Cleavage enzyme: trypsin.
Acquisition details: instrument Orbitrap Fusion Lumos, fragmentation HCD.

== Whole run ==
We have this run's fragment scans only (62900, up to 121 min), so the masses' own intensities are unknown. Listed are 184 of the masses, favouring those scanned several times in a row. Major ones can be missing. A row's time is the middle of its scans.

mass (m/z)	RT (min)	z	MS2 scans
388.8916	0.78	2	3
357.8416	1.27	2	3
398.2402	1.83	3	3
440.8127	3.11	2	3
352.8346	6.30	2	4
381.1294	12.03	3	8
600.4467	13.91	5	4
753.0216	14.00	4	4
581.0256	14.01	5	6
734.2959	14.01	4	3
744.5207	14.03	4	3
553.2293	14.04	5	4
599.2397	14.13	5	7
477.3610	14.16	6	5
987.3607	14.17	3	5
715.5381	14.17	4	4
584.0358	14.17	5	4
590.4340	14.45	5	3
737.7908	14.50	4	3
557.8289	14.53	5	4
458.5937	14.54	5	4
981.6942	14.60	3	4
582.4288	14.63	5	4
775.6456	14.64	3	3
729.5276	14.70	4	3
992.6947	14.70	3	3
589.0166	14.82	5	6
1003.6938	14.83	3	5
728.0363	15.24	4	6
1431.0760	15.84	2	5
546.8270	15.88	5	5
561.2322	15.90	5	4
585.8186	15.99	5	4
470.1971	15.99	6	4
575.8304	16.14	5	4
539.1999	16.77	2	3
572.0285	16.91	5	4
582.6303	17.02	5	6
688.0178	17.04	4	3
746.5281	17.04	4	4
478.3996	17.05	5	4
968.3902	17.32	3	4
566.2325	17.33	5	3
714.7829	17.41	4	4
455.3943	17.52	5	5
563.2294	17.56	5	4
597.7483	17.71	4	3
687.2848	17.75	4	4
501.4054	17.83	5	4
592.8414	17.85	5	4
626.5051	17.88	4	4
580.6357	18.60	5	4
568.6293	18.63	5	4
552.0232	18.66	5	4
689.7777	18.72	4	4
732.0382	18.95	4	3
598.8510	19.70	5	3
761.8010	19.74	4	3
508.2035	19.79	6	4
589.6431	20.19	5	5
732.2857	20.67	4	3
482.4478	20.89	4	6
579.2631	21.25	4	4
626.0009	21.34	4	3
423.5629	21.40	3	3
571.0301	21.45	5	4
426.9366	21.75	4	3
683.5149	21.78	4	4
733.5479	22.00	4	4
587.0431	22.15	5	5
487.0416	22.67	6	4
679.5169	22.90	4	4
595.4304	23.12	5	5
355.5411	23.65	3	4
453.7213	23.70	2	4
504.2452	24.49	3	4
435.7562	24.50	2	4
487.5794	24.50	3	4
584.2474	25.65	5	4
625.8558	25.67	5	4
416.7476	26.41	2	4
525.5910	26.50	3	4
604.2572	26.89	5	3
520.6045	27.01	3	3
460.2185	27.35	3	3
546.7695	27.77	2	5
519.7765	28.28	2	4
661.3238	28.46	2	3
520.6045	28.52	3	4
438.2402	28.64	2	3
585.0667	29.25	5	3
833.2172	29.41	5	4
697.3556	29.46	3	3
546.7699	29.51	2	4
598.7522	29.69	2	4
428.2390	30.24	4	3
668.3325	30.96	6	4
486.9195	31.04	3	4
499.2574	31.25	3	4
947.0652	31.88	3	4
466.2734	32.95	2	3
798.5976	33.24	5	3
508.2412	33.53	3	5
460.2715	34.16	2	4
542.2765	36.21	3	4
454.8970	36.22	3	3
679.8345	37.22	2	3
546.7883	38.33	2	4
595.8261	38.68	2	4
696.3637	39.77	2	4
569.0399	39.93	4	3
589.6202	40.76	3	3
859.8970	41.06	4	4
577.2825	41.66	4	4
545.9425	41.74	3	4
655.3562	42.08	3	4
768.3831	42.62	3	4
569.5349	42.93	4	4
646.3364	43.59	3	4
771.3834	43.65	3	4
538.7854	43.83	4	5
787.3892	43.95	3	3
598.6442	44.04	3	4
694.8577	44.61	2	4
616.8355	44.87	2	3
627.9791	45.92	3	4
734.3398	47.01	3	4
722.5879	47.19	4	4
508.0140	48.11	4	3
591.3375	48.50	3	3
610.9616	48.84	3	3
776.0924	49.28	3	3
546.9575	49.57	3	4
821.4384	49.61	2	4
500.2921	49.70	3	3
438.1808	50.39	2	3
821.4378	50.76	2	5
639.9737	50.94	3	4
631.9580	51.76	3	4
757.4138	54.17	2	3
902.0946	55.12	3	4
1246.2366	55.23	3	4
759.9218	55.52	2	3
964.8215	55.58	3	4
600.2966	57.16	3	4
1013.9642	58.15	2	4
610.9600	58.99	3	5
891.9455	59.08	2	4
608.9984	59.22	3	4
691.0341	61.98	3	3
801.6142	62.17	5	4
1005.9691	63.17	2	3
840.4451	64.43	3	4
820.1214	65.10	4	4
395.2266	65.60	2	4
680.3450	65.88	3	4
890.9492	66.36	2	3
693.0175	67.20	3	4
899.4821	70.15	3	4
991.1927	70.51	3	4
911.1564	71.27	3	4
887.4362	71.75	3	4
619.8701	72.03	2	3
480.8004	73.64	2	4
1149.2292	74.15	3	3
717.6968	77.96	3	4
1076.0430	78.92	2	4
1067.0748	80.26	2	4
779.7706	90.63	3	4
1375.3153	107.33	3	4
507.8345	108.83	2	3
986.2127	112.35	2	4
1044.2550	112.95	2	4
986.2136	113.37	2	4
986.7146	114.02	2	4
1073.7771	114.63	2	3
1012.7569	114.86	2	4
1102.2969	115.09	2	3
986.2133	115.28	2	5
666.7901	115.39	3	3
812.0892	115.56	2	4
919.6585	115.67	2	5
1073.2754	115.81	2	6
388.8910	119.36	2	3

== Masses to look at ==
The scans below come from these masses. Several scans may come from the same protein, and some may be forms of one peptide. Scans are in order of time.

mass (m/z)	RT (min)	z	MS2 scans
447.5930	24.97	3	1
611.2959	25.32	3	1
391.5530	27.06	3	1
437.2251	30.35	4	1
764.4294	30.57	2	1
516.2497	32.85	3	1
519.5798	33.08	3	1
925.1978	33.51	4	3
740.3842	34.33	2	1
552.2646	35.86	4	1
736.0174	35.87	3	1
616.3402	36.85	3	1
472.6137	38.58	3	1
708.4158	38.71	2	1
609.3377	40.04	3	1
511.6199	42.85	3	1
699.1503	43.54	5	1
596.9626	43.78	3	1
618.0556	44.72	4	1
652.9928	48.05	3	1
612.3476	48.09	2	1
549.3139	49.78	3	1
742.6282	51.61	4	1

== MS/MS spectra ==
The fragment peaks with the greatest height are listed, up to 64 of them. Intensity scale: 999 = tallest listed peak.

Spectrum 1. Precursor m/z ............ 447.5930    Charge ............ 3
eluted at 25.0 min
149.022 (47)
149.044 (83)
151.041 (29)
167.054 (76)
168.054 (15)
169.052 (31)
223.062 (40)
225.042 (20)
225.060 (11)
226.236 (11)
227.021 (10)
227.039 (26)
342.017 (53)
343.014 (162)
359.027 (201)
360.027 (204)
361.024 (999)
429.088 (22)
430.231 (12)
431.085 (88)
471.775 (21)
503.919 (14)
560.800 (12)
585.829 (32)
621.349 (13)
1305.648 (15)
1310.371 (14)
Ion assignments: 471.775 -> y8(2+); 585.829 -> y10(2+); 621.349 -> y11(2+)
Top candidate: VAVETPVNLSRR
Match probability: 0.80
Other possibilities: something else - 0.20

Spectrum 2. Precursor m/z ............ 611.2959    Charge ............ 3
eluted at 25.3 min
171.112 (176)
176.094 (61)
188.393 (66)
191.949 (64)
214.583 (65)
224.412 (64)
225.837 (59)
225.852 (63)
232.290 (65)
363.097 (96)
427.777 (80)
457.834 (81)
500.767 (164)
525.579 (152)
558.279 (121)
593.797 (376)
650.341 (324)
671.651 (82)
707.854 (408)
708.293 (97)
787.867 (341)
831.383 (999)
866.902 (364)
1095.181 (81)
Ion assignments: 500.767 -> y9(2+); 558.279 -> y10(2+); 593.797 -> y11(2+); 650.341 -> y12(2+); 707.854 -> y13(2+); 787.867 -> y14(2+); 525.579 -> y14(3+); 831.383 -> y15(2+); 866.902 -> y16(2+); 171.112 -> b2; 363.097 -> SC(cam)D internal
Top candidate: VASC(cam)DLADANRAVENAR
Match probability: 0.99

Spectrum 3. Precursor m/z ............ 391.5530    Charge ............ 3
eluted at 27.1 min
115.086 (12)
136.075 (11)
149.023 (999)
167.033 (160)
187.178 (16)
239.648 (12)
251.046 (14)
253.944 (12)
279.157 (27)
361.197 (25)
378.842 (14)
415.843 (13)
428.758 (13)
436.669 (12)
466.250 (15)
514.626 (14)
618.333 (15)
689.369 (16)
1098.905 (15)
Ion assignments: 361.197 -> y2; 618.333 -> y4; 689.369 -> y5; 466.250 -> y7(2+); 115.086 -> a2
Top candidate: AAVELAKEWR
Match probability: 0.90

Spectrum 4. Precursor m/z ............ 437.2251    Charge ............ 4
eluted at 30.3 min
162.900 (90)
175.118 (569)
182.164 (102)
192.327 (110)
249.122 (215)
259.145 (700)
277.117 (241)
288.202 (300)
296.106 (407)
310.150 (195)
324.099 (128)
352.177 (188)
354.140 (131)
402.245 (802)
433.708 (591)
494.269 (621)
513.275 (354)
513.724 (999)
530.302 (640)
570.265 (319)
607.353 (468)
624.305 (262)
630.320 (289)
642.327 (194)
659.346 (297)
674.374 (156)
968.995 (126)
Ion assignments: 175.118 -> y1; 259.145 -> y4(2+); 352.177 -> y6(2+); 433.708 -> y7(2+); 513.724 -> y8(2+); 570.265 -> y9(2+); 310.150 -> b3; 494.269 -> b5; 607.353 -> b6; 296.106 -> C(cam)Y-CO internal; 324.099 -> C(cam)Y internal
Top candidate: TAHIALLC(cam)YADGERR
Match probability: 0.99

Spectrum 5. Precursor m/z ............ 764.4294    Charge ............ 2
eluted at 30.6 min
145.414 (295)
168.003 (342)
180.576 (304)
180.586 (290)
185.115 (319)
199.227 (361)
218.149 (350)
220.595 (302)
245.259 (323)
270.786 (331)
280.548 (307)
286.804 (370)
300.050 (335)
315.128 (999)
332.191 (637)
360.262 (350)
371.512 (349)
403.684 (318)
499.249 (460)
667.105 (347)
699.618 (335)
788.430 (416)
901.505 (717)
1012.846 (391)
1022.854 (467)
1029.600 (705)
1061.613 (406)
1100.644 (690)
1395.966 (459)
Ion assignments: 901.505 -> y9; 1029.600 -> y10; 1100.644 -> y11; 315.128 -> b4; 499.249 -> b6
Top candidate: GDAALAKGSDLLGIAR
Match probability: 0.90

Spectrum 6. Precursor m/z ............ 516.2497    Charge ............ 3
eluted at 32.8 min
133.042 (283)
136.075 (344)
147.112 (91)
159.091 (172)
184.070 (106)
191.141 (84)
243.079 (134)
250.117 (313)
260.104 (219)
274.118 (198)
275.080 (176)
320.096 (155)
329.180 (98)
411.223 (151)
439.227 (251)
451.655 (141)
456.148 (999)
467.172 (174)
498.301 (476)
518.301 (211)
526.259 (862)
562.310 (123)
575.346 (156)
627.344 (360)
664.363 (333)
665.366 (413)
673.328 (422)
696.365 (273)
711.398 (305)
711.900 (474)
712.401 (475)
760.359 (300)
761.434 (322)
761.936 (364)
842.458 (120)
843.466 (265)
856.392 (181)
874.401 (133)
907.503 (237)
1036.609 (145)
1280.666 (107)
Ion assignments: 439.227 -> y3; 526.259 -> y4; 673.328 -> y5; 760.359 -> y6; 498.301 -> b4; 627.344 -> b5; 874.401 -> b7; 856.392 -> b7-H2O; 133.042 -> immonium C(cam); 136.075 -> immonium Y
Top candidate: RLLN(deam)EC(cam)SFSYTR
Match probability: 0.98

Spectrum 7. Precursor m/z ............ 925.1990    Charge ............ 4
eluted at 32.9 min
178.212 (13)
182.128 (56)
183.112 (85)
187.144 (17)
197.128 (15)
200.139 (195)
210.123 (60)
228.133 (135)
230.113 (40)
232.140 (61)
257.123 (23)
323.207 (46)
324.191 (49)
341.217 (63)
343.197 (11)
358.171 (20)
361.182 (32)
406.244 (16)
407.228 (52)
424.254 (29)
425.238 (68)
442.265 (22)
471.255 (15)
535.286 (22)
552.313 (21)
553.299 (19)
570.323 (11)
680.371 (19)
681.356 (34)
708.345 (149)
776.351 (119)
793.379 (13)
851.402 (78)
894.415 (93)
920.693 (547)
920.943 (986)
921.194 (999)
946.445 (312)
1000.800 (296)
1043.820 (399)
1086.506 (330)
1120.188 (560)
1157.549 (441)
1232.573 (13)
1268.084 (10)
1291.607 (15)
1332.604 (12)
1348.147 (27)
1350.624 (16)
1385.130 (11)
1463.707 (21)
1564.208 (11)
Ion assignments: 232.140 -> y2; 361.182 -> y3; 776.351 -> y7; 708.345 -> y13(2+); 793.379 -> y22(3+); 851.402 -> y24(3+); 894.415 -> y25(3+); 946.445 -> y27(3+); 1000.800 -> y28(3+); 1157.549 -> y32(3+); 228.133 -> b2; 341.217 -> b3; 442.265 -> b4; 570.323 -> b5; 1268.084 -> y24-NH3(2+); 1332.604 -> y25-NH3(2+); 210.123 -> b2-H2O; 323.207 -> b3-H2O; 324.191 -> b3-NH3; 424.254 -> b4-H2O; 425.238 -> b4-NH3; 552.313 -> b5-H2O; 553.299 -> b5-NH3; 680.371 -> b6-H2O; 681.356 -> b6-NH3; 200.139 -> a2; 920.693 -> precursor-H2O(4+); 920.943 -> precursor-NH3(4+); 197.128 -> PV internal; 230.113 -> TQ internal; 257.123 -> QQ internal; 343.197 -> LTQ internal; 358.171 -> TQQ internal; 471.255 -> LTQQ internal; 921.194 -> precursor-NH3(4+)+i
Top candidate: QVLTQQYGVESSRVDSVGYGETRPVADNATEEGR
Match probability: 0.90

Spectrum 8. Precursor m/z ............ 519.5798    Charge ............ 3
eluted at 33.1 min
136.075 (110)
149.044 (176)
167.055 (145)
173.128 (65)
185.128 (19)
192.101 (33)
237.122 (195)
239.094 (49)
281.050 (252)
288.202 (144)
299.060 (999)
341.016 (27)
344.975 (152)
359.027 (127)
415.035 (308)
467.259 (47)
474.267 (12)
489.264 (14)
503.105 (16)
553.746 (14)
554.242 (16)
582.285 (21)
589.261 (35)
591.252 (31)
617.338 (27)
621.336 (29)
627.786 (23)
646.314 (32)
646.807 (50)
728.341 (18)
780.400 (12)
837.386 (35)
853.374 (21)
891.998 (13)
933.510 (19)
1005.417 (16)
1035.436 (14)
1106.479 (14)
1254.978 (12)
Ion assignments: 288.202 -> y2; 474.267 -> y4; 621.336 -> y5; 933.510 -> y8; 467.259 -> y8(2+); 582.285 -> y10(2+); 646.807 -> y11(2+); 728.341 -> y12(2+); 237.122 -> a2; 136.075 -> immonium Y
Top candidate: TYEDDPSKFADLR
Match probability: 0.99

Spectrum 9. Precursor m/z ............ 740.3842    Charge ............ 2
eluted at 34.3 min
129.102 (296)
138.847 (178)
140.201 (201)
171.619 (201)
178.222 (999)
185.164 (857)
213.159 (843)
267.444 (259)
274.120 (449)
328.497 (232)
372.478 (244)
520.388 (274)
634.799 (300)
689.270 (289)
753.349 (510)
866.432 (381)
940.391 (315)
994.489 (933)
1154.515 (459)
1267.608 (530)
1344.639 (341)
Ion assignments: 753.349 -> y6; 866.432 -> y7; 994.489 -> y9; 1154.515 -> y10; 1267.608 -> y11; 213.159 -> b2; 129.102 -> y1-H2O; 185.164 -> a2; 274.120 -> IC(cam) internal
Top candidate: IVIC(cam)GAISQYNNK
Match probability: 0.90

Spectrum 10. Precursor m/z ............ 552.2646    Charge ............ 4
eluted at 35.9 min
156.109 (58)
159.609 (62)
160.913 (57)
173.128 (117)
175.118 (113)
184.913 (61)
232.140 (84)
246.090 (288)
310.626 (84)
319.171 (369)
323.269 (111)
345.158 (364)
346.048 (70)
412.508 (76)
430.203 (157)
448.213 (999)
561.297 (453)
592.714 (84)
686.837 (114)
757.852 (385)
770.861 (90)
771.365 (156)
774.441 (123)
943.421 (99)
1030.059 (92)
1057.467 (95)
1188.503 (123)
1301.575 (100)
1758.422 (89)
Ion assignments: 175.118 -> y1; 232.140 -> y2; 319.171 -> y3; 448.213 -> y4; 561.297 -> y5; 246.090 -> b2; 345.158 -> b3; 757.852 -> b14(2+); 430.203 -> y4-H2O
Top candidate: MNVISAKDHGEAFNMLESGR
Match probability: 0.90

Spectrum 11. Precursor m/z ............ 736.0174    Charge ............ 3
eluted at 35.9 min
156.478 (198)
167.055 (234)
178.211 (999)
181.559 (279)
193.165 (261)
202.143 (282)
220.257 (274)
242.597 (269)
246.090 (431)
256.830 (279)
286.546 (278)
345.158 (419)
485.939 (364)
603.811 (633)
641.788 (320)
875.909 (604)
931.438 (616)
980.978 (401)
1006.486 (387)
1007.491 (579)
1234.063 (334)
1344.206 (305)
Ion assignments: 931.438 -> y17(2+); 980.978 -> y18(2+); 246.090 -> b2; 345.158 -> b3; 1006.486 -> y9-H2O
Top candidate: MNVISAKDHGEAFNMLESGR
Match probability: 0.60
Other possibilities: something else - 0.40

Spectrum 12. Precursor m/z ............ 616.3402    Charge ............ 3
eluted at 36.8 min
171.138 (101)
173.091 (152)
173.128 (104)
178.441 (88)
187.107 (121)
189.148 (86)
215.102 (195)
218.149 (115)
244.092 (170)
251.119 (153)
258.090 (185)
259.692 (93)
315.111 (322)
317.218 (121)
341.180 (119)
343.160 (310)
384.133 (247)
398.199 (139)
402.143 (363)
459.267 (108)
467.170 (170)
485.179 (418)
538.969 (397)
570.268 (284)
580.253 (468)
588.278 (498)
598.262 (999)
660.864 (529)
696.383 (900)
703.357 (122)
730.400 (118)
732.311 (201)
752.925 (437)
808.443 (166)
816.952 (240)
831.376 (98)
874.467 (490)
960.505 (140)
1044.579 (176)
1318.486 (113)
Ion assignments: 218.149 -> y2; 317.218 -> y3; 1044.579 -> y9; 660.864 -> y11(2+); 696.383 -> y12(2+); 752.925 -> y13(2+); 816.952 -> y14(2+); 874.467 -> y15(2+); 215.102 -> b2; 343.160 -> b3; 808.443 -> y14-NH3(2+); 187.107 -> a2
Top candidate: VDQLAYLTNQRVEVAK
Match probability: 0.99

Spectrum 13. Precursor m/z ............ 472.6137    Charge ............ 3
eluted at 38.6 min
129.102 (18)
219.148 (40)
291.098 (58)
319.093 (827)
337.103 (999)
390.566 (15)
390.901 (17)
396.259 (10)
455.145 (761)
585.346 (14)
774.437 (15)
Ion assignments: 774.437 -> y7; 585.346 -> y11(2+); 390.566 -> y11(3+); 129.102 -> y1-H2O; 219.148 -> a2; 390.901 -> y11(3+)+i
Top candidate: FVPAKVLTDAINK
Match probability: 0.60
Other possibilities: something else - 0.40

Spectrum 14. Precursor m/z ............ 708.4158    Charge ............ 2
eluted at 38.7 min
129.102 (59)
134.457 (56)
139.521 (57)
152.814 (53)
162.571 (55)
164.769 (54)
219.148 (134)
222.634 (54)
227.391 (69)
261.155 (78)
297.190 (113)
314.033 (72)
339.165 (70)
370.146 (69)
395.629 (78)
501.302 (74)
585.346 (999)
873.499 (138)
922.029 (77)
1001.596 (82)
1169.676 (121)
Ion assignments: 261.155 -> y2; 873.499 -> y8; 1001.596 -> y9; 501.302 -> y9(2+); 1169.676 -> y11; 585.346 -> y11(2+); 129.102 -> y1-H2O; 219.148 -> a2; 297.190 -> PAK internal
Top candidate: FVPAKVLTDAINK
Match probability: 0.90

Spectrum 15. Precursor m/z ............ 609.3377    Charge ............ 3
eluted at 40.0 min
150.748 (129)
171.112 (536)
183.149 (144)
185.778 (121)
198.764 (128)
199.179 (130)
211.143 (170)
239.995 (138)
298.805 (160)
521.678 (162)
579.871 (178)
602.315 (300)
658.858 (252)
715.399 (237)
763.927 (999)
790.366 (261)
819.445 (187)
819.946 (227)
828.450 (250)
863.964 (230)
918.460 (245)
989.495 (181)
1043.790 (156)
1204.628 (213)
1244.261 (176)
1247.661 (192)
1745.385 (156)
Ion assignments: 790.366 -> y7; 918.460 -> y8; 989.495 -> y9; 602.315 -> y11(2+); 658.858 -> y12(2+); 715.399 -> y13(2+); 763.927 -> y14(2+); 828.450 -> y15(2+); 863.964 -> y16(2+); 171.112 -> b2; 819.445 -> y15-H2O(2+); 183.149 -> PL-CO internal; 211.143 -> PL internal; 819.946 -> y15-H2O(2+)+i
Top candidate: VAEPLITLAKEDSVANR
Match probability: 0.99

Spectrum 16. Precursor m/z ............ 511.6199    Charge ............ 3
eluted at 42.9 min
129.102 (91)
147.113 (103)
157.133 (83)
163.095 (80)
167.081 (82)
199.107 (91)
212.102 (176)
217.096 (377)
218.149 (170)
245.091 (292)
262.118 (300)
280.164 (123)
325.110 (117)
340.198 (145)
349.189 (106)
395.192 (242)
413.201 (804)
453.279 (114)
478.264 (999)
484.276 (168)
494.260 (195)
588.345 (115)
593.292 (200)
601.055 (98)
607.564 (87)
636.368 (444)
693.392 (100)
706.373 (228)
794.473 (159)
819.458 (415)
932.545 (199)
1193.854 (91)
Ion assignments: 147.113 -> y1; 218.149 -> y2; 478.264 -> y4; 593.292 -> y5; 706.373 -> y6; 819.458 -> y7; 932.545 -> y8; 636.368 -> y11(2+); 693.392 -> y12(2+); 262.118 -> b2; 129.102 -> y1-H2O; 245.091 -> b2-NH3; 349.189 -> b6-NH3(2+); 212.102 -> NP internal; 340.198 -> PNK internal; 453.279 -> PNKL internal
Top candidate: FNPNKLLIDPYAK
Match probability: 0.99

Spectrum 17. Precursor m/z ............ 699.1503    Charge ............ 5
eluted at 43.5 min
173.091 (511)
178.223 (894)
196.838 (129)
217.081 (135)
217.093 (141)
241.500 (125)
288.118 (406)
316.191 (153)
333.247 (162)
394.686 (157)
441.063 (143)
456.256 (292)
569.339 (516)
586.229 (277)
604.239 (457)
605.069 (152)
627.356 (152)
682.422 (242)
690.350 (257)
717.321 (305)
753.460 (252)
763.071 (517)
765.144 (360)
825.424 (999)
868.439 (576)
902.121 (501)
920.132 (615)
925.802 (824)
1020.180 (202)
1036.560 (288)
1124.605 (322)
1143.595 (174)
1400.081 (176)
Ion assignments: 456.256 -> y4; 569.339 -> y5; 682.422 -> y6; 753.460 -> y7; 1124.605 -> y11; 173.091 -> b2; 288.118 -> b3
Top candidate: TADMQAIATEGMSQGLDKDYLKADNAAIIAHTK
Match probability: 0.60
Other possibilities: something else - 0.40

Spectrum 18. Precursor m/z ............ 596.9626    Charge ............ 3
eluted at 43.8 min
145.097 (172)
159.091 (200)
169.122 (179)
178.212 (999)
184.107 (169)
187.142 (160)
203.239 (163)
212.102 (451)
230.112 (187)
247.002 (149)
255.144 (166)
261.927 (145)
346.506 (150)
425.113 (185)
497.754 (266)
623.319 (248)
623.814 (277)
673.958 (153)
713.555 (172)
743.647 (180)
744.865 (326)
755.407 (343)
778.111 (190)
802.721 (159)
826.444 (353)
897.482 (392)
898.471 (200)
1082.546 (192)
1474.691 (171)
Ion assignments: 755.407 -> y6; 826.444 -> y7; 897.482 -> y8; 623.319 -> y11(2+); 744.865 -> y13(2+); 230.112 -> b3; 212.102 -> b3-H2O; 159.091 -> immonium W
Top candidate: AGTAGWYNAAAFDKFAK
Match probability: 0.90

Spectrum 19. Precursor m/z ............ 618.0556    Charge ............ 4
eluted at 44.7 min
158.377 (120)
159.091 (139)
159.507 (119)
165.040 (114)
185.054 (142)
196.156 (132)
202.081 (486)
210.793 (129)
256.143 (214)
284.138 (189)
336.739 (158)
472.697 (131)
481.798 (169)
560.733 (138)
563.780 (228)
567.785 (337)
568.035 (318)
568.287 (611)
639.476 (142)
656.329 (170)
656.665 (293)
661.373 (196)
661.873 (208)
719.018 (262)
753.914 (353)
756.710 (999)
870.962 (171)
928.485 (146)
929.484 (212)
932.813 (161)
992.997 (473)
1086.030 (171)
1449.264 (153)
Ion assignments: 661.373 -> y12(2+); 753.914 -> y14(2+); 870.962 -> y16(2+); 992.997 -> y18(2+); 1086.030 -> y19(2+); 756.710 -> y20(3+); 567.785 -> y20(4+); 202.081 -> b2; 185.054 -> b2-NH3; 256.143 -> PW-CO internal; 284.138 -> PW internal; 159.091 -> immonium W; 568.035 -> y20(4+)+i; 568.287 -> y20(4+)+2i; 661.873 -> y12(2+)+i
Top candidate: SNPWEDFSGQFNKGDKITGTIK
Match probability: 0.90

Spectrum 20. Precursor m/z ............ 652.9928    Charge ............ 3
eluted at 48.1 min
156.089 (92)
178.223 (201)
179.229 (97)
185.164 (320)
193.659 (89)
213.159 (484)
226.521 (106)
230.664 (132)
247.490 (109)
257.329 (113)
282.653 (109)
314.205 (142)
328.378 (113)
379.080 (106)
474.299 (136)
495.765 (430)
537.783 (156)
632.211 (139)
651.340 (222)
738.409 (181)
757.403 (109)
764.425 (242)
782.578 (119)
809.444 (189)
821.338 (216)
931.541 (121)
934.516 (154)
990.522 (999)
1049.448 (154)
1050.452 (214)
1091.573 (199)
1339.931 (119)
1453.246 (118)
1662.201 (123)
Ion assignments: 474.299 -> y4; 738.409 -> y6; 809.444 -> y7; 821.338 -> b7; 1049.448 -> b9
Top candidate: ARYEDEGIDVATYLSVR
Match probability: 0.90

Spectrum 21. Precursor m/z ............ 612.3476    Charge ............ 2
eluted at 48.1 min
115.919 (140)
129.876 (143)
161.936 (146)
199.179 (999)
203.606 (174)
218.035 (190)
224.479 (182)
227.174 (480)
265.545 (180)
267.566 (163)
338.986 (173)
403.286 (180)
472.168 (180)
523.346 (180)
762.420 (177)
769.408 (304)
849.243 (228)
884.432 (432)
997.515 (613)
Ion assignments: 769.408 -> y7; 884.432 -> y8; 997.515 -> y9; 227.174 -> b2; 199.179 -> a2
Top candidate: ILIDYLSASTK
Match probability: 0.90

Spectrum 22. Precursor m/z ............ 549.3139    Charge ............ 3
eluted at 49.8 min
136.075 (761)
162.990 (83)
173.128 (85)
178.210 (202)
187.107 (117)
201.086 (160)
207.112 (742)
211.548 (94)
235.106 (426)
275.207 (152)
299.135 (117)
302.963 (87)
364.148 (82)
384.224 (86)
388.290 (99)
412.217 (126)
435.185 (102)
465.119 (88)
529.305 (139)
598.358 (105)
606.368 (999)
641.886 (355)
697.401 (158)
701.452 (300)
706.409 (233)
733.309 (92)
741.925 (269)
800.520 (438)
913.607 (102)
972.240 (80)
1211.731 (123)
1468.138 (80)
Ion assignments: 275.207 -> y2; 701.452 -> y6; 800.520 -> y7; 913.607 -> y8; 1211.731 -> y11; 606.368 -> y11(2+); 641.886 -> y12(2+); 706.409 -> y13(2+); 741.925 -> y14(2+); 235.106 -> b2; 364.148 -> b3; 435.185 -> b4; 733.309 -> b7; 697.401 -> y13-H2O(2+); 207.112 -> a2; 201.086 -> AE internal; 299.135 -> PSN internal; 412.217 -> PSNI internal; 136.075 -> immonium Y
Top candidate: YAEAPSNIVE(me)ALVKK
Match probability: 0.55
Other possibilities: YAEAPSNIVEALVK(me)K - 0.15; something else - 0.30
Too few site-determining ions to place the modification firmly.

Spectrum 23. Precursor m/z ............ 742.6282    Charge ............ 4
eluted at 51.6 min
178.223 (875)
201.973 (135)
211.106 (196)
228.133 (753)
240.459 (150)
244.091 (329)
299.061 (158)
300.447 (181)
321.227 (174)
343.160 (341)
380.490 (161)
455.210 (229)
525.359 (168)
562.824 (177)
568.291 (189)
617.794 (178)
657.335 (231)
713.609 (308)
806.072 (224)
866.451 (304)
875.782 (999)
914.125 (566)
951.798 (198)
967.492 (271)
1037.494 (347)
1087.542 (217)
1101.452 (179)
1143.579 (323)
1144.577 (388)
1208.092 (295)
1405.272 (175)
Ion assignments: 866.451 -> y7; 967.492 -> y8; 1037.494 -> y18(2+); 1143.579 -> y20(2+); 1208.092 -> y21(2+); 875.782 -> y23(3+); 914.125 -> y24(3+); 228.133 -> b2; 343.160 -> b3; 211.106 -> b2-NH3; 244.091 -> QD internal; 455.210 -> DPLE internal
Top candidate: VQDPLEIVGLRDTTTTTC(cam)TGVEMFRK
Match probability: 0.90

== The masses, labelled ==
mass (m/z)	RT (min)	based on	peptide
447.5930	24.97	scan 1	VAVETPVNLSRR (uncertain)
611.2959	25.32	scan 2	VASC(cam)DLADANRAVENAR
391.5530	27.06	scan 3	AAVELAKEWR
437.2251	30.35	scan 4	TAHIALLC(cam)YADGERR
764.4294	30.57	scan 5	GDAALAKGSDLLGIAR
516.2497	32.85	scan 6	RLLN(deam)EC(cam)SFSYTR
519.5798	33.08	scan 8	TYEDDPSKFADLR
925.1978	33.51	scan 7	QVLTQQYGVESSRVDSVGYGETRPVADNATEEGR
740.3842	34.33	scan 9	IVIC(cam)GAISQYNNK
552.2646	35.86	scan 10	MNVISAKDHGEAFNMLESGR
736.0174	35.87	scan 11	MNVISAKDHGEAFNMLESGR (uncertain)
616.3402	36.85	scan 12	VDQLAYLTNQRVEVAK
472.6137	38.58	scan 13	FVPAKVLTDAINK (uncertain)
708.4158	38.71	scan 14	FVPAKVLTDAINK
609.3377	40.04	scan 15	VAEPLITLAKEDSVANR
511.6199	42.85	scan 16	FNPNKLLIDPYAK
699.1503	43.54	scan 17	TADMQAIATEGMSQGLDKDYLKADNAAIIAHTK (uncertain)
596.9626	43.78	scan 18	AGTAGWYNAAAFDKFAK
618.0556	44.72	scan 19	SNPWEDFSGQFNKGDKITGTIK
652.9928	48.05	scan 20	ARYEDEGIDVATYLSVR
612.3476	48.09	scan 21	ILIDYLSASTK
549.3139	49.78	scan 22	YAEAPSNIVE(me)ALVKK (uncertain)
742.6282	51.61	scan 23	VQDPLEIVGLRDTTTTTC(cam)TGVEMFRK